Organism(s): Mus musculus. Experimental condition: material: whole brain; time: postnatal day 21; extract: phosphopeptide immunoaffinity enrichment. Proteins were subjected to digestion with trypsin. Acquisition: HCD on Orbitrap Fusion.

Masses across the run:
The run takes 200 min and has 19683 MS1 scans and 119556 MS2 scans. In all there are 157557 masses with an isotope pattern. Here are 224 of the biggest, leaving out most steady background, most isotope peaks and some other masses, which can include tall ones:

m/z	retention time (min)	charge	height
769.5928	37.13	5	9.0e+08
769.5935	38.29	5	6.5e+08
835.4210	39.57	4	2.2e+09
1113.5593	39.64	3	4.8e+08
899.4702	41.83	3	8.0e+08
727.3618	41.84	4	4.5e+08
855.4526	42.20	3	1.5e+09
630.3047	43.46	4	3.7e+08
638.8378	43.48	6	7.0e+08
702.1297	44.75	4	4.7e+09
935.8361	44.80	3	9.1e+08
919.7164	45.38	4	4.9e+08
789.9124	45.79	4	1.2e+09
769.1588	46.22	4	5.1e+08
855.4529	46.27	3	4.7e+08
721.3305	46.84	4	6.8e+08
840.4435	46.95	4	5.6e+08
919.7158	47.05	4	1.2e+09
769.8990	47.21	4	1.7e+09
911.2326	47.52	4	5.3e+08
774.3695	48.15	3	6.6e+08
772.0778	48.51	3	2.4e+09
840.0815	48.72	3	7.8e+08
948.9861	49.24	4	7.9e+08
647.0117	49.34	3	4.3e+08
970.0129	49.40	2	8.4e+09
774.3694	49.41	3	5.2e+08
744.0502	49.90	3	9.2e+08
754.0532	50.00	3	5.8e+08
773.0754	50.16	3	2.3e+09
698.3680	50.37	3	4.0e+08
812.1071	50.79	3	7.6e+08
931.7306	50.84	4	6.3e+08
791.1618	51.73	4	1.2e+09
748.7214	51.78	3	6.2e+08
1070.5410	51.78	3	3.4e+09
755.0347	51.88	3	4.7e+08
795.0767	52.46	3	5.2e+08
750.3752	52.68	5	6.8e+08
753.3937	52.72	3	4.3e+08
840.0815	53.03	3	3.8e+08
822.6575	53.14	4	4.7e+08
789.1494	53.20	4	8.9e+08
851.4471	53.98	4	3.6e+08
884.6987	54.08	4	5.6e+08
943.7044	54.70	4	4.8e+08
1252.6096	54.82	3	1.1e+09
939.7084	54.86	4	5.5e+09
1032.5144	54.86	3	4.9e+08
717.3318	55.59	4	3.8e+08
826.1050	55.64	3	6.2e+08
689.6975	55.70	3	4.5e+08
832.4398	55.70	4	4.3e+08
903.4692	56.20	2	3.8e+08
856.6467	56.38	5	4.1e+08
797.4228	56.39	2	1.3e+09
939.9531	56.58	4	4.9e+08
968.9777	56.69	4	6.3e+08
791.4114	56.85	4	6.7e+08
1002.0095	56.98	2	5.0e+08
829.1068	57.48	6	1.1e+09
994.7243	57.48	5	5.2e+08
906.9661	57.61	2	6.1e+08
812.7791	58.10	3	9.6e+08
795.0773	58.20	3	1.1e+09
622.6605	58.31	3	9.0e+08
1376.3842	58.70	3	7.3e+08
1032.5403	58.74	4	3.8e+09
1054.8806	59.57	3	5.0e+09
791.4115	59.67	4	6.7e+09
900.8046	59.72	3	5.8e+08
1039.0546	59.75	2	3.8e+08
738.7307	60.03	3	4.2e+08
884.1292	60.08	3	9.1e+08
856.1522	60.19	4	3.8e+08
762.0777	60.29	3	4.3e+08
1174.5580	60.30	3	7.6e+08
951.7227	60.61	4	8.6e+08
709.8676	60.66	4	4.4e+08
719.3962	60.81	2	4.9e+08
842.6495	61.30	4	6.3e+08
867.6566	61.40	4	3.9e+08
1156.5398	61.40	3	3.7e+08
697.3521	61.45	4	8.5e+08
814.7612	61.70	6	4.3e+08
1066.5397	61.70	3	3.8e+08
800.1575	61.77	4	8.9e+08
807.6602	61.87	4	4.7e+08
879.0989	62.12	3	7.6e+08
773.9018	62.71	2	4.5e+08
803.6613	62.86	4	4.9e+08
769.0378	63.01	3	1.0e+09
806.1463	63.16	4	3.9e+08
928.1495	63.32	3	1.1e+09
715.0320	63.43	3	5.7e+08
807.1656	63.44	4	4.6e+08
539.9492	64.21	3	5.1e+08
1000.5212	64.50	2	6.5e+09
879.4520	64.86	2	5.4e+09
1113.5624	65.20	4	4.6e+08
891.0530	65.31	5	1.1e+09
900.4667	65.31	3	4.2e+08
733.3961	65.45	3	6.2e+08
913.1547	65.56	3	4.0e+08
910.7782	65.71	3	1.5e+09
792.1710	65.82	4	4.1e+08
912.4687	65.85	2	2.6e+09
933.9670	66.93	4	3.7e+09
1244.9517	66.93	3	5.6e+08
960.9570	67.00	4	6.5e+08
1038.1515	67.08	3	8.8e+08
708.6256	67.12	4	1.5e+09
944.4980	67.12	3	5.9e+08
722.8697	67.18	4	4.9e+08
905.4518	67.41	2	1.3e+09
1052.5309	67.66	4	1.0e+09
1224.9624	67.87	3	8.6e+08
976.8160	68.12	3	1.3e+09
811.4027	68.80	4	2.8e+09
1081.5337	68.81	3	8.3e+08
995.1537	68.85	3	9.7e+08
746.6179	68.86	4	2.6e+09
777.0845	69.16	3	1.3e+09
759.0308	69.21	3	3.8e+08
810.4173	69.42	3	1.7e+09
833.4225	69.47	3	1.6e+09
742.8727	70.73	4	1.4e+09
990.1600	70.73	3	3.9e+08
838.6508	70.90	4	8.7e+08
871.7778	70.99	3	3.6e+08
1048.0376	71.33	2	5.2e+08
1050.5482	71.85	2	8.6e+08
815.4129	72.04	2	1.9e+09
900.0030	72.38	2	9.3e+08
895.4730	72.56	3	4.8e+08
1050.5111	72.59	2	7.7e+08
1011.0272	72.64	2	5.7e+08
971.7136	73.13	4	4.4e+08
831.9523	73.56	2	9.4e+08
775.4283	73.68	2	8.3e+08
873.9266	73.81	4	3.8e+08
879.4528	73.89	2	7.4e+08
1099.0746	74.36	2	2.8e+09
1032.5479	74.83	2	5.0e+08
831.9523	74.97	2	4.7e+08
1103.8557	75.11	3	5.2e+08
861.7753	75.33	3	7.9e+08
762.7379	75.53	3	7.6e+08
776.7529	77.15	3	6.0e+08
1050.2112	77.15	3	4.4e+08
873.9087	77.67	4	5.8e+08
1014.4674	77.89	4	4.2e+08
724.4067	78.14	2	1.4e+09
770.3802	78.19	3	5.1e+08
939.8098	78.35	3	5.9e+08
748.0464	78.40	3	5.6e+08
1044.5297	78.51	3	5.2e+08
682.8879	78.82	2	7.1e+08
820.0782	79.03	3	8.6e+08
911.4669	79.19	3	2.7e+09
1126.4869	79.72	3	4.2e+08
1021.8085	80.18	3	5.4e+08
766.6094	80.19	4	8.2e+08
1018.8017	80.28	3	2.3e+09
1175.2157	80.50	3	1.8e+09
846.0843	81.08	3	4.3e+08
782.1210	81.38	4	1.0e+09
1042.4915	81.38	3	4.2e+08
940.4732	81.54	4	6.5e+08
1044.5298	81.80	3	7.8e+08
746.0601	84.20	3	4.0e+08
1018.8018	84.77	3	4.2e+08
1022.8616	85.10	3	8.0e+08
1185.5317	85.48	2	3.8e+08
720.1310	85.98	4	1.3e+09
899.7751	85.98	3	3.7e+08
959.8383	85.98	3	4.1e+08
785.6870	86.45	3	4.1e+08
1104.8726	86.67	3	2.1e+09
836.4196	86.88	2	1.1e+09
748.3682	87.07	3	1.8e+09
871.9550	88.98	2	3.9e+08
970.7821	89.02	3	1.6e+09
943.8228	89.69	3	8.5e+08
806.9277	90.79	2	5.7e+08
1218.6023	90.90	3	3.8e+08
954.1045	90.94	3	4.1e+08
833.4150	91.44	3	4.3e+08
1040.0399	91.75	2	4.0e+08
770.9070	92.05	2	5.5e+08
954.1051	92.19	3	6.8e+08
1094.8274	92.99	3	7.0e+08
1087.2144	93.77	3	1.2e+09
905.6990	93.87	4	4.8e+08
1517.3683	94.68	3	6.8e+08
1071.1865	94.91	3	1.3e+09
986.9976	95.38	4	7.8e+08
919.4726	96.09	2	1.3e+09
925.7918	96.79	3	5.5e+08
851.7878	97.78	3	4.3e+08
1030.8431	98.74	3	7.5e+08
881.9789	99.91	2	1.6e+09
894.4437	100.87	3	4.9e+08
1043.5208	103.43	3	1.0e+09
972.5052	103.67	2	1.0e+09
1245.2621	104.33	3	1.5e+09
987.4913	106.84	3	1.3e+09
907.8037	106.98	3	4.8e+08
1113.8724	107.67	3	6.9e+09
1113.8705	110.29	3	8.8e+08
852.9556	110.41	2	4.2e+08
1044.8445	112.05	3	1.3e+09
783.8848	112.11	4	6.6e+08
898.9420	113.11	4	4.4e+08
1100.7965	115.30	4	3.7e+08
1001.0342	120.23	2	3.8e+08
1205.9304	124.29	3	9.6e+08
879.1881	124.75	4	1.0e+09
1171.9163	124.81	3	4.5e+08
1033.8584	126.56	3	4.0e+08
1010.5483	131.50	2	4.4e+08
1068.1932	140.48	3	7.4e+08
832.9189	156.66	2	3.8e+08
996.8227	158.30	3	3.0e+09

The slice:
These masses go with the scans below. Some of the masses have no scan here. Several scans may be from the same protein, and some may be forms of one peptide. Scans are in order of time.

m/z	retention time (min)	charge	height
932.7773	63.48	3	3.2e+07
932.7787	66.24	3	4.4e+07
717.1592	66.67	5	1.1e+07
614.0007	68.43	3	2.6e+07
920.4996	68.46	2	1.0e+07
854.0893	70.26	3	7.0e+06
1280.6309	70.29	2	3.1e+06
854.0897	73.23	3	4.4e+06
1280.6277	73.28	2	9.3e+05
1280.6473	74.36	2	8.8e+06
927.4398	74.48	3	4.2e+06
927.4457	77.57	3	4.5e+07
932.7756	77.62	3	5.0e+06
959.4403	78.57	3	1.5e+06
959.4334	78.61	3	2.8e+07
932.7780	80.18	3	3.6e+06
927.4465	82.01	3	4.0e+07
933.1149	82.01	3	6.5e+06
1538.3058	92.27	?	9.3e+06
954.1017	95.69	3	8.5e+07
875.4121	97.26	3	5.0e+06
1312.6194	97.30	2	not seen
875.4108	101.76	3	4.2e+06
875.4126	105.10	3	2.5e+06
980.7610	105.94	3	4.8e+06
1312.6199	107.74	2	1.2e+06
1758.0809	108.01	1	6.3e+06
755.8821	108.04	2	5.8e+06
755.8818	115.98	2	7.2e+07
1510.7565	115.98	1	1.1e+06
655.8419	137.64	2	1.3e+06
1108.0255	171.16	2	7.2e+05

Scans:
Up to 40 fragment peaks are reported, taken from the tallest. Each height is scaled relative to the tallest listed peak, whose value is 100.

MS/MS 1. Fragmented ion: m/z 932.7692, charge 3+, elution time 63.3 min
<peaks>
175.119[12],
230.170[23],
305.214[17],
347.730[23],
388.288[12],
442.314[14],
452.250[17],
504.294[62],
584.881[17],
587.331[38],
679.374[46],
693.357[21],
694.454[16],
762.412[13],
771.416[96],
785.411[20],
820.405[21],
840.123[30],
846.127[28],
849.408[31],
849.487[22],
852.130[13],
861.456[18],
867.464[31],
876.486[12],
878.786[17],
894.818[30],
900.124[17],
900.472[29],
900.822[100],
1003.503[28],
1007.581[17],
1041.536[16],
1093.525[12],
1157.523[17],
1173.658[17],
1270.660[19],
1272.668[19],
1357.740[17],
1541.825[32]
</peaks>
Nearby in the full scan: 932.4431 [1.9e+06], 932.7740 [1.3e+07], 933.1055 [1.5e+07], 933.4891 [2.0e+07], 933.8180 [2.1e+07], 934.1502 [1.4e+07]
What each peak is:
* 175.119 = y1
* 694.454 = y3
* 347.730 = y3²⁺
* 1007.581 = y6
* 504.294 = y6²⁺
* 820.405 = y12²⁺
* 452.250 = b1
* 693.357 = b4
* 1157.523 = b8
* 1173.658 = y8-H3PO4
* 587.331 = y8-H3PO4²⁺
* 1357.740 = y10-H3PO4
* 679.374 = y10-H3PO4²⁺
* 1541.825 = y12-H3PO4
* 771.416 = y12-H3PO4²⁺
* 876.486 = y14-H3PO4²⁺
* 1003.503 = y16-H3PO4²⁺
* 849.408 = b6-H3PO4
* 1093.525 = b8-CH4SO
* 900.124 = prec-H3PO4³⁺
* 305.214 = whole tag
Best hit: (tmtpro)-M(ox)GPSSS(ph)PIPSPSPS(ph)PTDSK(tmtpro)R, probability 80%; or (tmtpro)-M(ox)GPSS(ph)SPIPSPSPS(ph)PTDSK(tmtpro)R, probability 10%
Positional isomers that this scan does not fully resolve.
From: Protein kinase C gamma type (Prkcg, P63318)

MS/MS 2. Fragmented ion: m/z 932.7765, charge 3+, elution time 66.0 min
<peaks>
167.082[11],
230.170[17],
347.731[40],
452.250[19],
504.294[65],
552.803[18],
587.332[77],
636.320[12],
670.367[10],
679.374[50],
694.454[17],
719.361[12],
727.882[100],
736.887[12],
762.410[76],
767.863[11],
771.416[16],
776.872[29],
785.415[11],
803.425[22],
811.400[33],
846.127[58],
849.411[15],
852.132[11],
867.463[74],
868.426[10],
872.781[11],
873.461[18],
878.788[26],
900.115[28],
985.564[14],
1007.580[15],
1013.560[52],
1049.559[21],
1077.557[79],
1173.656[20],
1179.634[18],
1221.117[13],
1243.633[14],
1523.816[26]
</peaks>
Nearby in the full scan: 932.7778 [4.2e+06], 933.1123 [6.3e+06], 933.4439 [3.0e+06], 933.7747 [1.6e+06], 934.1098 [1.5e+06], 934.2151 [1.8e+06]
What each peak is:
* 694.454 = y3
* 347.731 = y3²⁺
* 1007.580 = y6
* 504.294 = y6²⁺
* 636.320 = y8²⁺
* 452.250 = b1
* 1077.557 = b8
* 1173.656 = y8-H3PO4
* 587.332 = y8-H3PO4²⁺
* 679.374 = y10-H3PO4²⁺
* 719.361 = y10-H2O²⁺
* 811.400 = y12-H3PO4²⁺
* 803.425 = b6-CH4SO
* 849.411 = b6-H2O
* 1013.560 = b8-CH4SO
* 1243.633 = b10-H3PO4
* 1049.559 = a8
* 900.115 = prec-H3PO4³⁺
Best hit: (tmtpro)-M(ox)GPSSSPIPS(ph)PSPS(ph)PTDSK(tmtpro)R, probability 40%; or (tmtpro)-M(ox)GPSSSPIPSPS(ph)PS(ph)PTDSK(tmtpro)R, probability 25%; or (tmtpro)-M(ox)GPSSS(ph)PIPSPSPS(ph)PTDSK(tmtpro)R, probability 10%; or (tmtpro)-M(ox)GPS(ph)SSPIPSPSPS(ph)PTDSK(tmtpro)R, probability 5%
Positional isomers that this scan does not fully resolve.
From: Protein kinase C gamma type (Prkcg, P63318)

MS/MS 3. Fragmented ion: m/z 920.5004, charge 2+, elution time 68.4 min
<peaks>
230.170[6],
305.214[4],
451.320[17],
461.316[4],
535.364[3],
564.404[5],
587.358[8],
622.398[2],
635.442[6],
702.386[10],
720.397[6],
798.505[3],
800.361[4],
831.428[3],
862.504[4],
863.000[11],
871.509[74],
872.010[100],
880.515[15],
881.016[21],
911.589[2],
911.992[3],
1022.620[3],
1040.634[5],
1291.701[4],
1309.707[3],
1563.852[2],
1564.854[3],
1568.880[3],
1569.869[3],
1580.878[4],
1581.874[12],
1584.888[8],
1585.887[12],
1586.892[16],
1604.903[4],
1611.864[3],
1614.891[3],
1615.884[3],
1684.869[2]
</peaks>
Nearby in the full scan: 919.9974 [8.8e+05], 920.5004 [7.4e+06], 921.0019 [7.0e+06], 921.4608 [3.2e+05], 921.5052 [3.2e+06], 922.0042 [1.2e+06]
What each peak is:
* 451.320 = y1
* 564.404 = y2
* 635.442 = y3
* 798.505 = y4
* 911.589 = y5
* 1040.634 = y6
* 461.316 = b1
* 800.361 = b4
* 1022.620 = y6-H2O
* 587.358 = b3-H3PO4
* 702.386 = b4-H3PO4
* 831.428 = b5-H3PO4
* 1291.701 = b9-H3PO4
* 871.509 = prec-H3PO4²⁺
* 911.992 = prec-NH3²⁺
* 305.214 = whole tag
* 872.010 = prec-H3PO4²⁺ 13C
Best hit: (tmtpro)-RGS(ph)DELYAIK(tmtpro), probability 99%
From: Protein kinase C gamma type (Prkcg, P63318)

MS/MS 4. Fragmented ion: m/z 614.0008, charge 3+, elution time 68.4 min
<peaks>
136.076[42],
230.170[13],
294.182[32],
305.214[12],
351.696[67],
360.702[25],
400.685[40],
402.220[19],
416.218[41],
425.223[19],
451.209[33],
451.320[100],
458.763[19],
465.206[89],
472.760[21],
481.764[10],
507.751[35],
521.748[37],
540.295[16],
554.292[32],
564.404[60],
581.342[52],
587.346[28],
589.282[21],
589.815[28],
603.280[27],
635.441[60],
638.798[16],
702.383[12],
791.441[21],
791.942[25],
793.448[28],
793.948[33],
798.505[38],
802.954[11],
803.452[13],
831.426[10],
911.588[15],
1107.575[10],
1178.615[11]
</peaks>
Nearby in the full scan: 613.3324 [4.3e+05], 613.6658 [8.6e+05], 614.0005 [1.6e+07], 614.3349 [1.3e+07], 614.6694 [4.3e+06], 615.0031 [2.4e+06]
The same neutral mass as scan 3, at another charge and at about the same time. Recurring here: scan 3's y1, y2, y3, y4 and y5.
What each peak is:
* 451.320 = y1
* 564.404 = y2
* 635.441 = y3
* 798.505 = y4
* 911.588 = y5
* 400.685 = b4²⁺
* 465.206 = b5²⁺
* 521.748 = b6²⁺
* 603.280 = b7²⁺
* 638.798 = b8²⁺
* 294.182 = b3-H3PO4²⁺
* 702.383 = b4-H3PO4
* 351.696 = b4-H3PO4²⁺
* 831.426 = b5-H3PO4
* 416.218 = b5-H3PO4²⁺
* 472.760 = b6-H3PO4²⁺
* 1107.575 = b7-H3PO4
* 554.292 = b7-H3PO4²⁺
* 1178.615 = b8-H3PO4
* 589.815 = b8-H3PO4²⁺
* 581.342 = prec-H3PO4³⁺
* 136.076 = Y immonium
* 305.214 = whole tag
Best hit: (tmtpro)-RGS(ph)DELYAIK(tmtpro), probability 99%
From: Protein kinase C gamma type (Prkcg, P63318)

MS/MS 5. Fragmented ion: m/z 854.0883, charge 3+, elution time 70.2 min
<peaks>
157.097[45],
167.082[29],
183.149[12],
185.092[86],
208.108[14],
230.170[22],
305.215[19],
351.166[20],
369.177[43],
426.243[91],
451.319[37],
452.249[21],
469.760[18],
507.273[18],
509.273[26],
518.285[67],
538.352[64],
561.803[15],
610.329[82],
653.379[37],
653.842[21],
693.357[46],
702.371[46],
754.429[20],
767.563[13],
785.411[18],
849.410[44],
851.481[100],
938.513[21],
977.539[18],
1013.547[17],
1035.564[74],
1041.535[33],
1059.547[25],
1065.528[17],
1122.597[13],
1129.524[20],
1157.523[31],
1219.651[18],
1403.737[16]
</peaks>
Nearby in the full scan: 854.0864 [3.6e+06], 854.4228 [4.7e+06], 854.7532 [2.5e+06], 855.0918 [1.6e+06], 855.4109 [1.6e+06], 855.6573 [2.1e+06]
What each peak is:
* 451.319 = y1
* 538.352 = y2
* 653.379 = y3
* 754.429 = y4
* 851.481 = y5
* 426.243 = y5²⁺
* 938.513 = y6
* 469.760 = y6²⁺
* 1035.564 = y7
* 518.285 = y7²⁺
* 1122.597 = y8
* 561.803 = y8²⁺
* 1219.651 = y9
* 610.329 = y9²⁺
* 653.842 = y10²⁺
* 1403.737 = y11
* 702.371 = y11²⁺
* 452.249 = b1
* 509.273 = b2
* 693.357 = b4
* 1157.523 = b8
* 849.410 = b6-H3PO4
* 1059.547 = b8-H3PO4
* 1129.524 = a8
* 157.097 = int PS-CO
* 167.082 = int PS-H2O
* 185.092 = int PS
* 369.177 = int PSPS
* 305.215 = whole tag
Best hit: (tmtpro)-M(ox)GPSSS(ph)PIPSPSPSPTDSK(tmtpro), probability 80%; or (tmtpro)-M(ox)GPSS(ph)SPIPSPSPSPTDSK(tmtpro), probability 15%
Positional isomers that this scan does not fully resolve.
From: Protein kinase C gamma type (Prkcg, P63318)

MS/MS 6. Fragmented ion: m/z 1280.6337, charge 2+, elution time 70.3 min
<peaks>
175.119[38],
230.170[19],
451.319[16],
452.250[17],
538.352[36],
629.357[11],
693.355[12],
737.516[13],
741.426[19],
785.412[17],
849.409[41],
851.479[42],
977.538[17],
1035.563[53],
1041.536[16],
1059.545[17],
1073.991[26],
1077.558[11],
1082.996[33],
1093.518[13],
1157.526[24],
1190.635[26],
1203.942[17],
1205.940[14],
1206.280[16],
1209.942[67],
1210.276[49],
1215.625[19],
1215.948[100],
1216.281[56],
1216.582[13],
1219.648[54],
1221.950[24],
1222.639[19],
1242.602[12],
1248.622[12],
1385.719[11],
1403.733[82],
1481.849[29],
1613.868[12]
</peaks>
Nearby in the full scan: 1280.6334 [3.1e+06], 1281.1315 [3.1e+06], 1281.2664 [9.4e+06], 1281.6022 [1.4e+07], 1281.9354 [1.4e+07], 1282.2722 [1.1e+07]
What each peak is:
* 451.319 = y1
* 538.352 = y2
* 851.479 = y5
* 1035.563 = y7
* 1219.648 = y9
* 1403.733 = y11
* 1613.868 = y13
* 452.250 = b1
* 693.355 = b4
* 1157.526 = b8
* 1385.719 = y11-H2O
* 629.357 = b4-CH4SO
* 849.409 = b6-H3PO4
* 1059.545 = b8-H3PO4
* 1093.518 = b8-CH4SO
* 1248.622 = prec-CH4SO²⁺
Best hit: (tmtpro)-M(ox)GPSSS(ph)PIPSPSPSPTDSK(tmtpro), probability 75%; or (tmtpro)-M(ox)GPSS(ph)SPIPSPSPSPTDSK(tmtpro), probability 20%
Positional isomers that this scan does not fully resolve.
From: Protein kinase C gamma type (Prkcg, P63318)

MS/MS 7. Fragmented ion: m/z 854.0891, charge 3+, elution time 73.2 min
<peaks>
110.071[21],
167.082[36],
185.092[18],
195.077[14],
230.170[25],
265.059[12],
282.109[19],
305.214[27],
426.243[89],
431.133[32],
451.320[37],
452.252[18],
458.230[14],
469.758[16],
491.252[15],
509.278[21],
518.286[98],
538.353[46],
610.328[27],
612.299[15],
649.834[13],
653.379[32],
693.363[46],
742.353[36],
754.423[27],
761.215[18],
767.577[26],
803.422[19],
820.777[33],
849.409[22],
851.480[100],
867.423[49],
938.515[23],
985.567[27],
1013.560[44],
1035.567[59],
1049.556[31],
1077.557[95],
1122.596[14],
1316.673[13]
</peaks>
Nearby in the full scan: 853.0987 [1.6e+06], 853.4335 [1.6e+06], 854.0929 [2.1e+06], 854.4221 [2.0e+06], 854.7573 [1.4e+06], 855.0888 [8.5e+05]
What each peak is:
* 451.320 = y1
* 538.353 = y2
* 653.379 = y3
* 754.423 = y4
* 851.480 = y5
* 426.243 = y5²⁺
* 938.515 = y6
* 469.758 = y6²⁺
* 1035.567 = y7
* 518.286 = y7²⁺
* 1122.596 = y8
* 610.328 = y9²⁺
* 742.353 = y11²⁺
* 452.252 = b1
* 693.363 = b4
* 867.423 = b6
* 1077.557 = b8
* 803.422 = b6-CH4SO
* 849.409 = b6-H2O
* 1013.560 = b8-CH4SO
* 1049.556 = a8
* 167.082 = int PS-H2O
* 185.092 = int PS
* 265.059 = int PS(ph)
* 305.214 = whole tag
Best hit: (tmtpro)-M(ox)GPSSSPIPS(ph)PSPSPTDSK(tmtpro), probability 98%
From: Protein kinase C gamma type (Prkcg, P63318)

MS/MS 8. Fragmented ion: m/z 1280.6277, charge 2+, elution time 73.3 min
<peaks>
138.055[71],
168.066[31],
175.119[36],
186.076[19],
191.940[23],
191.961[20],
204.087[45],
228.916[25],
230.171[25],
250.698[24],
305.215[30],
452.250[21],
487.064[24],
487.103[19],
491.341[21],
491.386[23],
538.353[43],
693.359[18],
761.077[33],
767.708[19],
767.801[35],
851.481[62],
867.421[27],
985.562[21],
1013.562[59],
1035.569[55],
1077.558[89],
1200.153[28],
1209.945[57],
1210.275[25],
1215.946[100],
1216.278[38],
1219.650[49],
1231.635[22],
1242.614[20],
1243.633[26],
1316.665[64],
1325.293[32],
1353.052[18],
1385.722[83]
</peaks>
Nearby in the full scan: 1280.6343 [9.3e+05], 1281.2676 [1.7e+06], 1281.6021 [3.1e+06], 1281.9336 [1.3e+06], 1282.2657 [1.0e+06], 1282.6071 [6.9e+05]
Same neutral mass as scan 7, in a different charge state and at about the same time. Shared peaks include scan 7's b1, b4, b6, b8, y2, y5 and y7.
What each peak is:
* 538.353 = y2
* 851.481 = y5
* 1035.569 = y7
* 1219.650 = y9
* 452.250 = b1
* 693.359 = b4
* 867.421 = b6
* 1077.558 = b8
* 1385.722 = y11-H3PO4
* 1013.562 = b8-CH4SO
* 1243.633 = b10-H3PO4
* 1231.635 = prec-H3PO4²⁺
* 305.215 = whole tag
Best hit: (tmtpro)-M(ox)GPSSSPIPS(ph)PSPSPTDSK(tmtpro), probability 90%
From: Protein kinase C gamma type (Prkcg, P63318)

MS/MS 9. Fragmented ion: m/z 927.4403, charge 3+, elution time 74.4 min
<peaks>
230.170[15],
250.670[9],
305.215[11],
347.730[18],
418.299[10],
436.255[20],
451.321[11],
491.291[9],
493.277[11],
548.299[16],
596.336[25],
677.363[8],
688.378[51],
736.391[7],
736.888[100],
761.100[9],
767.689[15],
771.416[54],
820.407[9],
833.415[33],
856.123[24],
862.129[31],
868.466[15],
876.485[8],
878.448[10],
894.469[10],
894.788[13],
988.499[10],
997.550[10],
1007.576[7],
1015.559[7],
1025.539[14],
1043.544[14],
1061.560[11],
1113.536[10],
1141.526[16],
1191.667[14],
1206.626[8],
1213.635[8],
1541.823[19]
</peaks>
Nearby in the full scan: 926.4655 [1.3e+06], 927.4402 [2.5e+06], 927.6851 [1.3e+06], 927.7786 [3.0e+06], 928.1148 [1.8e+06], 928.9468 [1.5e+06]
What each peak is:
* 347.730 = y3²⁺
* 1007.576 = y6
* 1191.667 = y8
* 596.336 = y8²⁺
* 688.378 = y10²⁺
* 820.407 = y12²⁺
* 436.255 = b1
* 493.277 = b2
* 677.363 = b4
* 1141.526 = b8
* 1541.823 = y12-H3PO4
* 771.416 = y12-H3PO4²⁺
* 876.485 = y14-H3PO4²⁺
* 833.415 = b6-H3PO4
* 1043.544 = b8-H3PO4
* 1113.536 = a8
* 894.788 = prec-H3PO4³⁺
* 305.215 = whole tag
Best hit: (tmtpro)-MGPSSS(ph)PIPS(ph)PSPSPTDSK(tmtpro)R, probability 65%; or (tmtpro)-MGPSSS(ph)PIPSPS(ph)PSPTDSK(tmtpro)R, probability 10%; or (tmtpro)-MGPSS(ph)SPIPS(ph)PSPSPTDSK(tmtpro)R, probability 10%
Positional isomers that this scan does not fully resolve.
From: Protein kinase C gamma type (Prkcg, P63318)

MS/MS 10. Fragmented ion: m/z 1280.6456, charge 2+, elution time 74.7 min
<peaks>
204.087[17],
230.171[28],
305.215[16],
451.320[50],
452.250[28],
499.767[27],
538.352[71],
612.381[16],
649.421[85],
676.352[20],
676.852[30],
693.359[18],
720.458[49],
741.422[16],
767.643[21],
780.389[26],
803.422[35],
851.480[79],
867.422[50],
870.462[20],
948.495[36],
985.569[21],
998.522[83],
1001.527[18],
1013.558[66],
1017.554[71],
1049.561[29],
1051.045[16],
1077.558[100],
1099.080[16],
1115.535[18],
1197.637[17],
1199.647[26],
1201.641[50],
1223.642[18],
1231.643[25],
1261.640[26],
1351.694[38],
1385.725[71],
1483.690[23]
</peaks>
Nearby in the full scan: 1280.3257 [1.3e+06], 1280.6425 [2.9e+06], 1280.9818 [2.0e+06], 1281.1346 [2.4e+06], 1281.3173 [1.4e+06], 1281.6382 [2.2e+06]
Same neutral mass as scan 7, in a different charge state. A modification may sit on another residue here, which would move the fragments between the two sites. The peaks in common include scan 7's b1, b4, b6, b8, y1, y2 and y5.
What each peak is:
* 451.320 = y1
* 538.352 = y2
* 851.480 = y5
* 1115.535 = y7
* 1483.690 = y11
* 452.250 = b1
* 693.359 = b4
* 780.389 = b5
* 867.422 = b6
* 1077.558 = b8
* 1261.640 = b10
* 1017.554 = y7-H3PO4
* 1201.641 = y9-H3PO4
* 1385.725 = y11-H3PO4
* 803.422 = b6-CH4SO
* 1013.558 = b8-CH4SO
* 1197.637 = b10-CH4SO
* 1049.561 = a8
* 1231.643 = prec-H3PO4²⁺
* 305.215 = whole tag
Best hit: (tmtpro)-M(ox)GPSSSPIPSPSPS(ph)PTDSK(tmtpro), probability 85%
From: Protein kinase C gamma type (Prkcg, P63318)

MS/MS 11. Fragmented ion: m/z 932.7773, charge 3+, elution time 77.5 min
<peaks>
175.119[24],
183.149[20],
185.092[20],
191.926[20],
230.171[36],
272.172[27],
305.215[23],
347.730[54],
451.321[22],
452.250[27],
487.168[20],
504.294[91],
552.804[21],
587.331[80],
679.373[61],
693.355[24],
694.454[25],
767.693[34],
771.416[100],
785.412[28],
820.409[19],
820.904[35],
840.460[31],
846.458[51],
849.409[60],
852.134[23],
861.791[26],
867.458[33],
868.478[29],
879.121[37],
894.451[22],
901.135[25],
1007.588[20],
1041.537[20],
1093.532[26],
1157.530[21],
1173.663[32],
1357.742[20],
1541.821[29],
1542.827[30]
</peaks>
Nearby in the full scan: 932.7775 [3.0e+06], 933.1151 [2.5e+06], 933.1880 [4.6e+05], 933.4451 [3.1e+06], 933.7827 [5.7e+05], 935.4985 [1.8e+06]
What each peak is:
* 175.119 = y1
* 694.454 = y3
* 347.730 = y3²⁺
* 1007.588 = y6
* 504.294 = y6²⁺
* 820.409 = y12²⁺
* 452.250 = b1
* 693.355 = b4
* 1157.530 = b8
* 1173.663 = y8-H3PO4
* 587.331 = y8-H3PO4²⁺
* 1357.742 = y10-H3PO4
* 679.373 = y10-H3PO4²⁺
* 1541.821 = y12-H3PO4
* 771.416 = y12-H3PO4²⁺
* 849.409 = b6-H3PO4
* 1093.532 = b8-CH4SO
* 185.092 = int PS
* 305.215 = whole tag
* 820.904 = y12²⁺ 13C
* 1542.827 = y12-H3PO4 13C
Best hit: (tmtpro)-M(ox)GPSSS(ph)PIPSPSPS(ph)PTDSK(tmtpro)R, probability 65%; or (tmtpro)-M(ox)GPSS(ph)SPIPSPSPS(ph)PTDSK(tmtpro)R, probability 20%
Positional isomers that this scan does not fully resolve.
From: Protein kinase C gamma type (Prkcg, P63318)

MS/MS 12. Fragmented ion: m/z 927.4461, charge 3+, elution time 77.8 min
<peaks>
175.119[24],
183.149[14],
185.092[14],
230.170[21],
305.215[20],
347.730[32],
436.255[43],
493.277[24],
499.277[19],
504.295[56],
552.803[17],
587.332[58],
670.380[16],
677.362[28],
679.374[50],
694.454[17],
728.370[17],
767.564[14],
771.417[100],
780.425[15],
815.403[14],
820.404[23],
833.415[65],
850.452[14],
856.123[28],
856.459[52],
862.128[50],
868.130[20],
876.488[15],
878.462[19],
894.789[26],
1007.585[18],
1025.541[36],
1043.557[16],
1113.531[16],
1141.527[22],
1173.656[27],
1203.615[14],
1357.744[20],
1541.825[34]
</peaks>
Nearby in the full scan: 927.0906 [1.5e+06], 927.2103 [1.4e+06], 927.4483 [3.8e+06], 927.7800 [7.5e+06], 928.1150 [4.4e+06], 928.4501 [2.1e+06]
What each peak is:
* 175.119 = y1
* 694.454 = y3
* 347.730 = y3²⁺
* 1007.585 = y6
* 504.295 = y6²⁺
* 728.370 = y10²⁺
* 820.404 = y12²⁺
* 436.255 = b1
* 493.277 = b2
* 677.362 = b4
* 1141.527 = b8
* 1173.656 = y8-H3PO4
* 587.332 = y8-H3PO4²⁺
* 1357.744 = y10-H3PO4
* 679.374 = y10-H3PO4²⁺
* 1541.825 = y12-H3PO4
* 771.417 = y12-H3PO4²⁺
* 876.488 = y14-H3PO4²⁺
* 833.415 = b6-H3PO4
* 1043.557 = b8-H3PO4
* 1113.531 = a8
* 894.789 = prec-H3PO4³⁺
* 185.092 = int PS
* 305.215 = whole tag
Best hit: (tmtpro)-MGPSSS(ph)PIPSPSPS(ph)PTDSK(tmtpro)R, probability 85%; or (tmtpro)-MGPSS(ph)SPIPSPSPS(ph)PTDSK(tmtpro)R, probability 15%
Positional isomers that this scan does not fully resolve.
From: Protein kinase C gamma type (Prkcg, P63318)

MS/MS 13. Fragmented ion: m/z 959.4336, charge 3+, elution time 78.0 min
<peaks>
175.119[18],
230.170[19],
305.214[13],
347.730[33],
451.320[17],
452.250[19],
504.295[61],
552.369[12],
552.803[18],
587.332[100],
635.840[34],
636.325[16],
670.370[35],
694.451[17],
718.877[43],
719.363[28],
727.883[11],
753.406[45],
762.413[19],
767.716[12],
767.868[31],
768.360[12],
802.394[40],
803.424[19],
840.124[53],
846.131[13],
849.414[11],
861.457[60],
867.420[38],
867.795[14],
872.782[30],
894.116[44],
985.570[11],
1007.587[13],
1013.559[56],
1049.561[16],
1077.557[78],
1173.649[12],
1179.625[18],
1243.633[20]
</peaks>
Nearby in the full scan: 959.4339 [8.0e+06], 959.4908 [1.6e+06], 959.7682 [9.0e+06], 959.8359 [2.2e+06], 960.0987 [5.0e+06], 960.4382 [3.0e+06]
Against scan 12, the neutral mass is about 95.96 Da heavier. Recurring here: scan 12's y1, y3, y3²⁺, y6 and y6²⁺.
What each peak is:
* 175.119 = y1
* 694.451 = y3
* 347.730 = y3²⁺
* 1007.587 = y6
* 504.295 = y6²⁺
* 636.325 = y8²⁺
* 452.250 = b1
* 867.420 = b6
* 1077.557 = b8
* 1173.649 = y8-H3PO4
* 587.332 = y8-H3PO4²⁺
* 719.363 = y10-H3PO4²⁺
* 803.424 = b6-CH4SO
* 849.414 = b6-H2O
* 1013.559 = b8-CH4SO
* 1243.633 = b10-H3PO4
* 1049.561 = a8
* 305.214 = whole tag
Best hit: (tmtpro)-M(ox)GPSSSPIPS(ph)PS(ph)PS(ph)PTDSK(tmtpro)R, probability 90%
From: Protein kinase C gamma type (Prkcg, P63318)

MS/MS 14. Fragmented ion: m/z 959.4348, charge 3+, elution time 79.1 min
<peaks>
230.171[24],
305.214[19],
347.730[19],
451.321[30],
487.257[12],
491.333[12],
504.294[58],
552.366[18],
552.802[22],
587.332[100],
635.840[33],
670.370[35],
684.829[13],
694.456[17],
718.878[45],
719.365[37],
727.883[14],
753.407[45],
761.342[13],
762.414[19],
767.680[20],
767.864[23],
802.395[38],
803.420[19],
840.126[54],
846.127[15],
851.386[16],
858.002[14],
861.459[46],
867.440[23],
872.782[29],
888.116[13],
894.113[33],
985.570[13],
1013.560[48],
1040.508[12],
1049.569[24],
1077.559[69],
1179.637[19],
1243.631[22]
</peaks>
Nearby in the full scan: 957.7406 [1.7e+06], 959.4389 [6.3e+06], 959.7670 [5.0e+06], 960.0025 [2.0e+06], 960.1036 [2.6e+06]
What each peak is: no ion series assigned
Best hit: unassigned

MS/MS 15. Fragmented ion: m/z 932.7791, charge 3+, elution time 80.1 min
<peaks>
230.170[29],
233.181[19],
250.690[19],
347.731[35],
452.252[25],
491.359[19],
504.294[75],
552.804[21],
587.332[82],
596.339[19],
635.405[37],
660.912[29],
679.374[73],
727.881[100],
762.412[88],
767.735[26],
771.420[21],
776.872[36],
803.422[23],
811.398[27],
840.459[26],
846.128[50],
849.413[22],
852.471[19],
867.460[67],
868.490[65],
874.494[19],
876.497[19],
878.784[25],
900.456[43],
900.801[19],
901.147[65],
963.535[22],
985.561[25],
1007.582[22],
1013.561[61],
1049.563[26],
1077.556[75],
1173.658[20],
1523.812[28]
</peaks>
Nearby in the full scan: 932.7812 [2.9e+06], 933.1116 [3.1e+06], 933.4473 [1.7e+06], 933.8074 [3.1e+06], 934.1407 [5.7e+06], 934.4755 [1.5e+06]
What each peak is:
* 347.731 = y3²⁺
* 1007.582 = y6
* 504.294 = y6²⁺
* 452.252 = b1
* 1077.556 = b8
* 1173.658 = y8-H3PO4
* 587.332 = y8-H3PO4²⁺
* 679.374 = y10-H3PO4²⁺
* 811.398 = y12-H3PO4²⁺
* 803.422 = b6-CH4SO
* 849.413 = b6-H2O
* 1013.561 = b8-CH4SO
* 1049.563 = a8
Best hit: (tmtpro)-M(ox)GPSSSPIPS(ph)PSPS(ph)PTDSK(tmtpro)R, probability 30%; or (tmtpro)-M(ox)GPSSS(ph)PIPSPSPS(ph)PTDSK(tmtpro)R, probability 25%; or (tmtpro)-M(ox)GPS(ph)SSPIPSPSPS(ph)PTDSK(tmtpro)R, probability 10%; or (tmtpro)-M(ox)GPSS(ph)SPIPSPSPS(ph)PTDSK(tmtpro)R, probability 10%
Positional isomers that this scan does not fully resolve.
From: Protein kinase C gamma type (Prkcg, P63318), if the peptide is right

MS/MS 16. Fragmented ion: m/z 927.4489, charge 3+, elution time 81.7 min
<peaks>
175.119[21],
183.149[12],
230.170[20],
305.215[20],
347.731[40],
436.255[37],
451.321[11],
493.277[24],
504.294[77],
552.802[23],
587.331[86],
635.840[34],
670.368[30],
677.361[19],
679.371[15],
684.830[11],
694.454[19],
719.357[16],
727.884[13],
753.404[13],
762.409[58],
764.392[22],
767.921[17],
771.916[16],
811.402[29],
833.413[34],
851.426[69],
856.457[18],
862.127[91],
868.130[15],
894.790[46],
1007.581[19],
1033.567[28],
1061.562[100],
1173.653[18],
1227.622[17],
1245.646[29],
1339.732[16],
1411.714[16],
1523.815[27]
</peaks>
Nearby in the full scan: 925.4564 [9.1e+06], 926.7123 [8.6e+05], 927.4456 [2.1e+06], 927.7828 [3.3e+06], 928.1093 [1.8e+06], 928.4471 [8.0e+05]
The same precursor as scan 12, but 4 min later. A modification may sit on another residue here, which would move the fragments between the two sites. Recurring here: that scan's b1, b2, b4, y1, y3, y3²⁺, y6 and y6²⁺.
What each peak is:
* 175.119 = y1
* 694.454 = y3
* 347.731 = y3²⁺
* 1007.581 = y6
* 504.294 = y6²⁺
* 436.255 = b1
* 493.277 = b2
* 677.361 = b4
* 764.392 = b5
* 851.426 = b6
* 1061.562 = b8
* 1245.646 = b10
* 1173.653 = y8-H3PO4
* 587.331 = y8-H3PO4²⁺
* 719.357 = y10-H3PO4²⁺
* 811.402 = y12-H3PO4²⁺
* 833.413 = b6-H2O
* 1411.714 = b12-H3PO4
* 1033.567 = a8
* 894.790 = prec-H3PO4³⁺
* 305.215 = whole tag
Best hit: (tmtpro)-MGPSSSPIPSPS(ph)PS(ph)PTDSK(tmtpro)R, probability 90%; or (tmtpro)-MGPSSSPIPS(ph)PSPS(ph)PTDSK(tmtpro)R, probability 5%
Positional isomers that this scan does not fully resolve.
From: Protein kinase C gamma type (Prkcg, P63318)

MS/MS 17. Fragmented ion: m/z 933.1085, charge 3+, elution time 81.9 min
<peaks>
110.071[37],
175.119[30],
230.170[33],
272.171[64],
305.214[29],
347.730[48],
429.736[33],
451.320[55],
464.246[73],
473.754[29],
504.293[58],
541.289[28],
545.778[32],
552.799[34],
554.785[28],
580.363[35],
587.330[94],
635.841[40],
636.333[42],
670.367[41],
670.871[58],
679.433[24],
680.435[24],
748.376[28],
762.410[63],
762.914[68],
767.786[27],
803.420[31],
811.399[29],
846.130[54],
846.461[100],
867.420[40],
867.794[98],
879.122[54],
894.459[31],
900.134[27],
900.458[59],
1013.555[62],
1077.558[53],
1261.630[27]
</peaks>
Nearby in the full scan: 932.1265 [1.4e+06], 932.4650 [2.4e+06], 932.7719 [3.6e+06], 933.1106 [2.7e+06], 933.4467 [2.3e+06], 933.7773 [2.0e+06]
What each peak is:
* 175.119 = y1
* 347.730 = y3²⁺
* 504.293 = y6²⁺
* 867.420 = b6
* 1077.558 = b8
* 1261.630 = b10
* 587.330 = y8-H3PO4²⁺
* 811.399 = y12-H3PO4²⁺
* 803.420 = b6-CH4SO
* 1013.555 = b8-CH4SO
* 305.214 = whole tag
Best hit: (tmtpro)-M(ox)GPSSSPIPSPS(ph)PS(ph)PTDSK(tmtpro)R via the M+1 peak, probability 55%; or (tmtpro)-M(ox)GPSSSPIPS(ph)PSPS(ph)PTDSK(tmtpro)R via the M+1 peak, probability 15%
Positional isomers that this scan does not fully resolve.
From: Protein kinase C gamma type (Prkcg, P63318), if the peptide is right

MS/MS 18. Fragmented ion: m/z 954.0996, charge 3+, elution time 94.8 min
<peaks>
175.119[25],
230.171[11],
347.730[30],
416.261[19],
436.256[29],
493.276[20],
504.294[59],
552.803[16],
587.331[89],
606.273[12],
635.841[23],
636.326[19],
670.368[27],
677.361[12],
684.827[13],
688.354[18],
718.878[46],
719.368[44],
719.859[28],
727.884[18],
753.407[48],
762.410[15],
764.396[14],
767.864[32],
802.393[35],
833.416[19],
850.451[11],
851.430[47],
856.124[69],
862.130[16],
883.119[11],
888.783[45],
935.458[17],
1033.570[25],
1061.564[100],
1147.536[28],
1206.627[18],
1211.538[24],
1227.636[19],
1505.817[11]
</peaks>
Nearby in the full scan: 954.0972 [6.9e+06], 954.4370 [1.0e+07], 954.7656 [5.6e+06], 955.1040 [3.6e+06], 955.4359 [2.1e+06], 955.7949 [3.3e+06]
Against scan 16, the neutral mass is about 79.95 Da heavier. Shared peaks include that scan's b2, b4, b5, b6, b8, y1, y3²⁺ and y6²⁺.
What each peak is:
* 175.119 = y1
* 347.730 = y3²⁺
* 504.294 = y6²⁺
* 636.326 = y8²⁺
* 436.256 = b1
* 493.276 = b2
* 677.361 = b4
* 764.396 = b5
* 851.430 = b6
* 1061.564 = b8
* 587.331 = y8-H3PO4²⁺
* 833.416 = b6-H2O
* 1227.636 = b10-H3PO4
* 1033.570 = a8
Best hit: (tmtpro)-MGPSSSPIPS(ph)PS(ph)PS(ph)PTDSK(tmtpro)R, probability 90%
From: Protein kinase C gamma type (Prkcg, P63318)

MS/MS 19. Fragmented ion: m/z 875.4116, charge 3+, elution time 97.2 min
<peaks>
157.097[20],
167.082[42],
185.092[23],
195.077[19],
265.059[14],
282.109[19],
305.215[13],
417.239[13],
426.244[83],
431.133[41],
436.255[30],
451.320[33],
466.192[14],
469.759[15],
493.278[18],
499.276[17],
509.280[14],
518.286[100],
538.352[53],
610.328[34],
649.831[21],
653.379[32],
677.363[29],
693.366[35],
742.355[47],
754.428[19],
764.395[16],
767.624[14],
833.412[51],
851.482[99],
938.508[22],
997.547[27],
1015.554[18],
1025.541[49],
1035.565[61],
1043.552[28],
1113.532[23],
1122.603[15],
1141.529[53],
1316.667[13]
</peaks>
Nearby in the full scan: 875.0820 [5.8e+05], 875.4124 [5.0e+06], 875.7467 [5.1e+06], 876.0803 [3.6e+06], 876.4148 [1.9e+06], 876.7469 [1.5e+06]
Relative to scan 10, the neutral mass is about 63.94 Da heavier. The peaks in common include that scan's y1, y2 and y5.
What each peak is:
* 451.320 = y1
* 538.352 = y2
* 653.379 = y3
* 754.428 = y4
* 851.482 = y5
* 426.244 = y5²⁺
* 938.508 = y6
* 469.759 = y6²⁺
* 1035.565 = y7
* 518.286 = y7²⁺
* 1122.603 = y8
* 610.328 = y9²⁺
* 742.355 = y11²⁺
* 436.255 = b1
* 493.278 = b2
* 677.363 = b4
* 764.395 = b5
* 1141.529 = b8
* 417.239 = y5-H2O²⁺
* 509.280 = y7-H2O²⁺
* 693.366 = y11-H3PO4²⁺
* 833.412 = b6-H3PO4
* 1043.552 = b8-H3PO4
* 1113.532 = a8
* 157.097 = int PS-CO
* 167.082 = int PS-H2O
* 185.092 = int PS
* 265.059 = int S(ph)P
* 305.215 = whole tag
Best hit: (tmtpro)-MGPSSS(ph)PIPS(ph)PSPSPTDSK(tmtpro), probability 95%
From: Protein kinase C gamma type (Prkcg, P63318)

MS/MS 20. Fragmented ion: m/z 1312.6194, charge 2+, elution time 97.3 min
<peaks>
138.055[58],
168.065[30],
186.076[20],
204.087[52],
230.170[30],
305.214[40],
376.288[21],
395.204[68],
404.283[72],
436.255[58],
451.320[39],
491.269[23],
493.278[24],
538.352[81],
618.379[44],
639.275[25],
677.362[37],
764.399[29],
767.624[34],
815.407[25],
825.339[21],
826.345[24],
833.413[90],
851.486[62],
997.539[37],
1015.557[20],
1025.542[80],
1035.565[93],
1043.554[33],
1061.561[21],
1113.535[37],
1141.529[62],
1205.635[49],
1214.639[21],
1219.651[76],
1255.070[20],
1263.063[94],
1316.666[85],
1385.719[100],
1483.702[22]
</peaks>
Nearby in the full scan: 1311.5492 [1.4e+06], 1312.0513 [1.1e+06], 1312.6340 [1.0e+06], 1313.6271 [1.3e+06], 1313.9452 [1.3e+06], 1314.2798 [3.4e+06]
The same neutral mass as scan 19, in a different charge state and at about the same time. The peaks in common include that scan's b2, b4, b5, b8, y1, y2, y5 and y7.
What each peak is:
* 451.320 = y1
* 538.352 = y2
* 851.486 = y5
* 1035.565 = y7
* 1219.651 = y9
* 1483.702 = y11
* 436.255 = b1
* 493.278 = b2
* 677.362 = b4
* 764.399 = b5
* 1141.529 = b8
* 1385.719 = y11-H3PO4
* 833.413 = b6-H3PO4
* 1043.554 = b8-H3PO4
* 1113.535 = a8
* 305.214 = whole tag
Best hit: (tmtpro)-MGPSSS(ph)PIPS(ph)PSPSPTDSK(tmtpro), probability 90%; or (tmtpro)-MGPSSS(ph)PIPSPS(ph)PSPTDSK(tmtpro), probability 5%
Positional isomers that this scan does not fully resolve.
From: Protein kinase C gamma type (Prkcg, P63318)

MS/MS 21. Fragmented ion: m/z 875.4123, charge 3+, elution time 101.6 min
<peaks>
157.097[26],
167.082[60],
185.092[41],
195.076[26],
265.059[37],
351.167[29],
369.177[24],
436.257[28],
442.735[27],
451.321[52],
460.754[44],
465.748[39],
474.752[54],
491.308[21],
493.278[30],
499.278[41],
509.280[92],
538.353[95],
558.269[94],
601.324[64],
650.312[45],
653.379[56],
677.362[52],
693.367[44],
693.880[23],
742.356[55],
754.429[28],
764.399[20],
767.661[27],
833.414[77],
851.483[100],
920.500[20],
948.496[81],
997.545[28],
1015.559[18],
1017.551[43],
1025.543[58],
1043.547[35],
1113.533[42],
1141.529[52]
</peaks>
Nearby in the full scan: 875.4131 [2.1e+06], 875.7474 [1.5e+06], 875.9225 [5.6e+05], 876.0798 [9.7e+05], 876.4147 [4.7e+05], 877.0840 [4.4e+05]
The same precursor as scan 19, but 4 min later. A modification may sit on another residue here, which would move the fragments between the two sites. Recurring here: that scan's b5, b8, y1, y2, y3, y4, y5 and y11²⁺.
What each peak is:
* 451.321 = y1
* 538.353 = y2
* 653.379 = y3
* 754.429 = y4
* 851.483 = y5
* 558.269 = y7²⁺
* 650.312 = y9²⁺
* 742.356 = y11²⁺
* 436.257 = b1
* 493.278 = b2
* 677.362 = b4
* 764.399 = b5
* 1141.529 = b8
* 920.500 = y6-H3PO4
* 460.754 = y6-H3PO4²⁺
* 1017.551 = y7-H3PO4
* 509.280 = y7-H3PO4²⁺
* 601.324 = y9-H3PO4²⁺
* 693.367 = y11-H3PO4²⁺
* 833.414 = b6-H3PO4
* 1043.547 = b8-H3PO4
* 1113.533 = a8
* 157.097 = int PS-CO
* 167.082 = int PS-H2O
* 185.092 = int PS
* 265.059 = int S(ph)P
* 369.177 = int PSPS
Best hit: (tmtpro)-MGPSSS(ph)PIPSPSPS(ph)PTDSK(tmtpro), probability 98%
From: Protein kinase C gamma type (Prkcg, P63318)

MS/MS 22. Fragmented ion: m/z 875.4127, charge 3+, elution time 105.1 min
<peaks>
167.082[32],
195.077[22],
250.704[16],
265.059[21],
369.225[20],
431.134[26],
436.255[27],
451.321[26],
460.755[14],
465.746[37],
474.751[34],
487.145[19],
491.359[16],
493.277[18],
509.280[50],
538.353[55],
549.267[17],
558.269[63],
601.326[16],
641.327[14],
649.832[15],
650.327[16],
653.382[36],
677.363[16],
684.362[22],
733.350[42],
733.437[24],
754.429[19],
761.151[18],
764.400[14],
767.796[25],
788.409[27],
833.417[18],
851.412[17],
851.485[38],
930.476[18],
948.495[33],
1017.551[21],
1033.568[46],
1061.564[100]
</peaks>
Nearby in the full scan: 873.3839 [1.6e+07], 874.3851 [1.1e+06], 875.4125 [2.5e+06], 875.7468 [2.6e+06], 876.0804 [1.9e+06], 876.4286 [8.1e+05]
The same precursor as scan 21, but 3 min later. A modification may sit on another residue here, which would move the fragments between the two sites. The peaks in common include that scan's b4, b5, y1, y2, y3, y4, y5 and y7²⁺.
What each peak is:
* 451.321 = y1
* 538.353 = y2
* 653.382 = y3
* 754.429 = y4
* 851.485 = y5
* 558.269 = y7²⁺
* 436.255 = b1
* 493.277 = b2
* 677.363 = b4
* 764.400 = b5
* 1061.564 = b8
* 460.755 = y6-H3PO4²⁺
* 1017.551 = y7-H3PO4
* 509.280 = y7-H3PO4²⁺
* 549.267 = y7-H2O²⁺
* 601.326 = y9-H3PO4²⁺
* 733.350 = y11-H3PO4²⁺
* 833.417 = b6-H2O
* 930.476 = b7-H2O
* 1033.568 = a8
* 265.059 = int PS(ph)
Best hit: (tmtpro)-MGPSSSPIPS(ph)PSPS(ph)PTDSK(tmtpro), probability 80%; or (tmtpro)-MGPSSSPIPSPS(ph)PS(ph)PTDSK(tmtpro), probability 20%
Positional isomers that this scan does not fully resolve.
From: Protein kinase C gamma type (Prkcg, P63318)

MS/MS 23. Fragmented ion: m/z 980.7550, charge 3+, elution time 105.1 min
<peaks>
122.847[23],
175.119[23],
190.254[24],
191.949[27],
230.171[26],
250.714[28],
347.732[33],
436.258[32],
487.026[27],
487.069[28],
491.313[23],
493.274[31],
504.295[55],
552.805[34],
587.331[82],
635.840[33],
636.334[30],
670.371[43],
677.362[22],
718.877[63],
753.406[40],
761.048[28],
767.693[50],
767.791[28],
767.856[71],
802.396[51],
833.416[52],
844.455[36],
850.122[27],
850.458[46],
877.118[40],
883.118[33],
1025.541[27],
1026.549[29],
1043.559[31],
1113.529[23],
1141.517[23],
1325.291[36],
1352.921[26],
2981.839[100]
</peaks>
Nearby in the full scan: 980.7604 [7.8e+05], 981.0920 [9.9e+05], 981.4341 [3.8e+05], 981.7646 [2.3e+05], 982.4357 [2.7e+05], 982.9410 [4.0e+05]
Against scan 18, the neutral mass is about 79.97 Da heavier. The peaks in common include that scan's b1, b2, b4, y1, y3²⁺ and y6²⁺. Moved by the same mass: that scan's b8 to 1141.517.
What each peak is:
* 175.119 = y1
* 347.732 = y3²⁺
* 504.295 = y6²⁺
* 436.258 = b1
* 493.274 = b2
* 677.362 = b4
* 1141.517 = b8
* 587.331 = y8-H3PO4²⁺
* 833.416 = b6-H3PO4
* 1043.559 = b8-H3PO4
* 1113.529 = a8
Best hit: (tmtpro)-MGPSSS(ph)PIPS(ph)PS(ph)PS(ph)PTDSK(tmtpro)R, probability 65%; or (tmtpro)-MGPSS(ph)SPIPS(ph)PS(ph)PS(ph)PTDSK(tmtpro)R, probability 20%
Positional isomers that this scan does not fully resolve.
From: Protein kinase C gamma type (Prkcg, P63318)

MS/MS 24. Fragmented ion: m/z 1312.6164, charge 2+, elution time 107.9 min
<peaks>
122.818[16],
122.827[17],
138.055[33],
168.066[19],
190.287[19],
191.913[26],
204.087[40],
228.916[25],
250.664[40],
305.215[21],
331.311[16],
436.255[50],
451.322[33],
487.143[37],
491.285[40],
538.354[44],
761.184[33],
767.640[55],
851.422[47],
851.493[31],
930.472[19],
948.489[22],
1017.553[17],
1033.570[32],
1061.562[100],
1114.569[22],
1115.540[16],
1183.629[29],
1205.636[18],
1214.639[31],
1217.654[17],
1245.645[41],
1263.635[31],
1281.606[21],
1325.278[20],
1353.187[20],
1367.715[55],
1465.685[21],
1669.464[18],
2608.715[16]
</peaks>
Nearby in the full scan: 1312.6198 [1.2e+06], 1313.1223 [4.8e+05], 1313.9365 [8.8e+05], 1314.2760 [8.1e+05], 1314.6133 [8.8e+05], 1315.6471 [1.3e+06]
The same neutral mass as scan 21, at another charge, but 6 min later. A modification may sit on another residue here, which would move the fragments between the two sites. Shared peaks include scan 21's b1, y1, y2 and y5.
What each peak is:
* 451.322 = y1
* 538.354 = y2
* 851.493 = y5
* 1115.540 = y7
* 436.255 = b1
* 851.422 = b6
* 948.489 = b7
* 1061.562 = b8
* 1245.645 = b10
* 1017.553 = y7-H3PO4
* 1281.606 = y9-H3PO4
* 1465.685 = y11-H3PO4
* 930.472 = b7-H2O
* 1033.570 = a8
* 1217.654 = a10
* 1263.635 = prec-H3PO4²⁺
* 305.215 = whole tag
Best hit: (tmtpro)-MGPSSSPIPSPS(ph)PS(ph)PTDSK(tmtpro), probability 95%
From: Protein kinase C gamma type (Prkcg, P63318)

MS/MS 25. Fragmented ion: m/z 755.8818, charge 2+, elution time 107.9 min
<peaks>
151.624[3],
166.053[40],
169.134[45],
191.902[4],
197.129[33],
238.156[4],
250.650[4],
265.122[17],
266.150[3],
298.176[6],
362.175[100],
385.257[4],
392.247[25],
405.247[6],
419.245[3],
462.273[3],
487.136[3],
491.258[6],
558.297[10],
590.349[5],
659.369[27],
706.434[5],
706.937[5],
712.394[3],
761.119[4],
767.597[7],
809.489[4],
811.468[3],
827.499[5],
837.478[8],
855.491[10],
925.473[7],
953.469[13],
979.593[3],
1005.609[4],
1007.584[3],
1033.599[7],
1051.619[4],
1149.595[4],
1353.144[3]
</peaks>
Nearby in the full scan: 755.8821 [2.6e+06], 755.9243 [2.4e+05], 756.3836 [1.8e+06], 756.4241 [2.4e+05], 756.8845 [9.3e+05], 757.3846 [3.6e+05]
What each peak is:
* 166.053 = y1
* 265.122 = y2
* 362.175 = y3
* 558.297 = y5
* 392.247 = b1
* 590.349 = b3
* 953.469 = b6
* 1149.595 = b8
* 298.176 = y3-CH4SO
* 659.369 = b4-H3PO4
* 855.491 = b6-H3PO4
* 1051.619 = b8-H3PO4
* 925.473 = a6
* 169.134 = int PV-CO
* 197.129 = int PV
Best hit: (tmtpro)-SPTS(ph)PVPVPVM(ox), probability 99%
From: Protein kinase C gamma type (Prkcg, P63318)

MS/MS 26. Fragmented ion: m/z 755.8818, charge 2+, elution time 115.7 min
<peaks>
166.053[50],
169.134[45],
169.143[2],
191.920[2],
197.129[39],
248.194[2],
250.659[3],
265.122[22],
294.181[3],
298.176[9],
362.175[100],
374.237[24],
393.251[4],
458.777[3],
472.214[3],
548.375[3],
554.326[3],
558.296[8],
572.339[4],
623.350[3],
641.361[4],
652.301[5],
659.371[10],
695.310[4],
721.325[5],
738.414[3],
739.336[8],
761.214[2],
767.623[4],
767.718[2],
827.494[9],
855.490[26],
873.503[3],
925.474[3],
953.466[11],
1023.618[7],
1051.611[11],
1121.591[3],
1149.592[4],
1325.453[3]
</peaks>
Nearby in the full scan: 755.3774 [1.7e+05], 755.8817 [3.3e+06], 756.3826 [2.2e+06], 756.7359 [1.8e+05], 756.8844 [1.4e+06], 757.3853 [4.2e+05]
Same precursor as scan 25, but 8 min later. A modification may sit on another residue here, which would move the fragments between the two sites. Recurring here: scan 25's b6, b8, y1, y2, y3 and y5.
What each peak is:
* 166.053 = y1
* 265.122 = y2
* 362.175 = y3
* 558.296 = y5
* 472.214 = b1
* 953.466 = b6
* 1149.592 = b8
* 298.176 = y3-CH4SO
* 572.339 = b3-H3PO4
* 652.301 = b3-H2O
* 659.371 = b4-H3PO4
* 739.336 = b4-H2O
* 855.490 = b6-H3PO4
* 1051.611 = b8-H3PO4
* 925.474 = a6
* 1121.591 = a8
* 169.134 = int PV-CO
* 197.129 = int PV
* 294.181 = int PVP
* 393.251 = int PVPV
Best hit: (tmtpro)-S(ph)PTSPVPVPVM(ox), probability 99%
From: Protein kinase C gamma type (Prkcg, P63318)

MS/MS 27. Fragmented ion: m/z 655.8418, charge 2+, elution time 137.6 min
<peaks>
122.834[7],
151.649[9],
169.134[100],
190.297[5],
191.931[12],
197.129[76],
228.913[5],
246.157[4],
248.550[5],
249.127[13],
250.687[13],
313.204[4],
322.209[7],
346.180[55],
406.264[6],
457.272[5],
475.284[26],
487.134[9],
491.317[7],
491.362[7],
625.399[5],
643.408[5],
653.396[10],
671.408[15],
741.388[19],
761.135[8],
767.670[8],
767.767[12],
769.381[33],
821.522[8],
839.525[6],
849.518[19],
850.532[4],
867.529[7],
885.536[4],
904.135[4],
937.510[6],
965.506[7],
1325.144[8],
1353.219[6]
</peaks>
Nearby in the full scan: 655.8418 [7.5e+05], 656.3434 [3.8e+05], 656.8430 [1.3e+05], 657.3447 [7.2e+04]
What each peak is:
* 249.127 = y2
* 346.180 = y3
* 406.264 = b1
* 769.381 = b4
* 965.506 = b6
* 475.284 = b2-H3PO4
* 671.408 = b4-H3PO4
* 867.529 = b6-H3PO4
* 741.388 = a4
* 937.510 = a6
Best hit: (tmtpro)-TS(ph)PVPVPVM, probability 99%
From: Protein kinase C gamma type (Prkcg, P63318)

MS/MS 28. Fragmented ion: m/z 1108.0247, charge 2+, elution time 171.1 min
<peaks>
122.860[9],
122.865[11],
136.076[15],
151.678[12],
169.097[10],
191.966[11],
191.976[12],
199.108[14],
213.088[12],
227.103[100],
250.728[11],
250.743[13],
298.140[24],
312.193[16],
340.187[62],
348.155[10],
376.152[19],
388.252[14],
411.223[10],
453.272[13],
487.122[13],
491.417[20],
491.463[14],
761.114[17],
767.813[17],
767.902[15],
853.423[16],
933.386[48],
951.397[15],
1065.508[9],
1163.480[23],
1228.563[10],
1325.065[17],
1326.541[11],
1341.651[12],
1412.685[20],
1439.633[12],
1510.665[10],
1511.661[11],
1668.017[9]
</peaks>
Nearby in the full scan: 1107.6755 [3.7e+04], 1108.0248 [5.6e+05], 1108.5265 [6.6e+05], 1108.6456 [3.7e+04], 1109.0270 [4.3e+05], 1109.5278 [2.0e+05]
What each peak is:
* 951.397 = b5
* 1163.480 = b7
* 1326.541 = b8
* 1439.633 = b9
* 1510.665 = b10
* 853.423 = b5-H3PO4
* 933.386 = b5-H2O
* 1065.508 = b7-H3PO4
* 1228.563 = b8-H3PO4
* 1341.651 = b9-H3PO4
* 1412.685 = b10-H3PO4
* 298.140 = int APE
* 340.187 = int PEI
* 376.152 = int PDY
* 411.223 = int IAPE
* 453.272 = int PEII
* 136.076 = Y immonium
* 1511.661 = b10 13C
Best hit: (tmtpro)-T(ph)FC(cam)GTPDYIAPEIIAY, probability 55%; or (tmtpro)-TFC(cam)GT(ph)PDYIAPEIIAY, probability 35%
Positional isomers that this scan does not fully resolve.
From: Protein kinase C gamma type (Prkcg, P63318) (or a close relative)

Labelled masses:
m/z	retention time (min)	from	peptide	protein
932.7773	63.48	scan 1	(tmtpro)-M(ox)GPSSS(ph)PIPSPSPS(ph)PTDSK(tmtpro)R (site uncertain)	Prkcg
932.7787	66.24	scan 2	(tmtpro)-M(ox)GPSSSPIPS(ph)PSPS(ph)PTDSK(tmtpro)R (site uncertain)	Prkcg
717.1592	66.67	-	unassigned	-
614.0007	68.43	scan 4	(tmtpro)-RGS(ph)DELYAIK(tmtpro)	Prkcg
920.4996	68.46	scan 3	(tmtpro)-RGS(ph)DELYAIK(tmtpro)	Prkcg
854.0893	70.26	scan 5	(tmtpro)-M(ox)GPSSS(ph)PIPSPSPSPTDSK(tmtpro) (site uncertain)	Prkcg
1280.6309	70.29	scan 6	(tmtpro)-M(ox)GPSSS(ph)PIPSPSPSPTDSK(tmtpro) (site uncertain)	Prkcg
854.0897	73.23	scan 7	(tmtpro)-M(ox)GPSSSPIPS(ph)PSPSPTDSK(tmtpro)	Prkcg
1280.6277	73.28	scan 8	(tmtpro)-M(ox)GPSSSPIPS(ph)PSPSPTDSK(tmtpro)	Prkcg
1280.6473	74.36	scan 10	(tmtpro)-M(ox)GPSSSPIPSPSPS(ph)PTDSK(tmtpro)	Prkcg
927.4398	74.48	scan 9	(tmtpro)-MGPSSS(ph)PIPS(ph)PSPSPTDSK(tmtpro)R (site uncertain)	Prkcg
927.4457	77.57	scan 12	(tmtpro)-MGPSSS(ph)PIPSPSPS(ph)PTDSK(tmtpro)R (site uncertain)	Prkcg
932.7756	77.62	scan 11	(tmtpro)-M(ox)GPSSS(ph)PIPSPSPS(ph)PTDSK(tmtpro)R (site uncertain)	Prkcg
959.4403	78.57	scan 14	unassigned	-
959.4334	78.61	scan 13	(tmtpro)-M(ox)GPSSSPIPS(ph)PS(ph)PS(ph)PTDSK(tmtpro)R	Prkcg
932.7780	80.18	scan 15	(tmtpro)-M(ox)GPSSSPIPS(ph)PSPS(ph)PTDSK(tmtpro)R (only a guess)	Prkcg, if the peptide is right
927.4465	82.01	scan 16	(tmtpro)-MGPSSSPIPSPS(ph)PS(ph)PTDSK(tmtpro)R (site uncertain)	Prkcg
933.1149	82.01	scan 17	(tmtpro)-M(ox)GPSSSPIPSPS(ph)PS(ph)PTDSK(tmtpro)R via the M+1 peak (uncertain)	Prkcg, if the peptide is right
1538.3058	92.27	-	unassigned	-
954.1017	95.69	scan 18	(tmtpro)-MGPSSSPIPS(ph)PS(ph)PS(ph)PTDSK(tmtpro)R	Prkcg
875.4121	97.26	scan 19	(tmtpro)-MGPSSS(ph)PIPS(ph)PSPSPTDSK(tmtpro)	Prkcg
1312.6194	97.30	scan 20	(tmtpro)-MGPSSS(ph)PIPS(ph)PSPSPTDSK(tmtpro) (site uncertain)	Prkcg
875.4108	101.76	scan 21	(tmtpro)-MGPSSS(ph)PIPSPSPS(ph)PTDSK(tmtpro)	Prkcg
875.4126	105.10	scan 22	(tmtpro)-MGPSSSPIPS(ph)PSPS(ph)PTDSK(tmtpro) (site uncertain)	Prkcg
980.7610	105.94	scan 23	(tmtpro)-MGPSSS(ph)PIPS(ph)PS(ph)PS(ph)PTDSK(tmtpro)R (site uncertain)	Prkcg
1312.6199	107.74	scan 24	(tmtpro)-MGPSSSPIPSPS(ph)PS(ph)PTDSK(tmtpro)	Prkcg
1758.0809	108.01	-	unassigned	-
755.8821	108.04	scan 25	(tmtpro)-SPTS(ph)PVPVPVM(ox)	Prkcg
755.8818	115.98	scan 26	(tmtpro)-S(ph)PTSPVPVPVM(ox)	Prkcg
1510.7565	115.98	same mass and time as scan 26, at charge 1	(tmtpro)-S(ph)PTSPVPVPVM(ox)	Prkcg
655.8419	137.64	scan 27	(tmtpro)-TS(ph)PVPVPVM	Prkcg
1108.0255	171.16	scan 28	(tmtpro)-T(ph)FC(cam)GTPDYIAPEIIAY (site uncertain)	Prkcg (or a close relative)

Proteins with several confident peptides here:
- Scans 1, 2, 3, 4, 5, 6, 7, 8, 9, 10, 11, 12, 13, 16, 18, 19, 20, 21, 22, 23, 24, 25, 26, 27 and 28: 6 peptides of Protein kinase C gamma type (Prkcg, P63318). These scans cover residues 317-336, 371-380, 514-529 and 687-697 of its 697 residues. 1 of the peptides could also come from a close relative. Scans 15 and 17 may belong here too.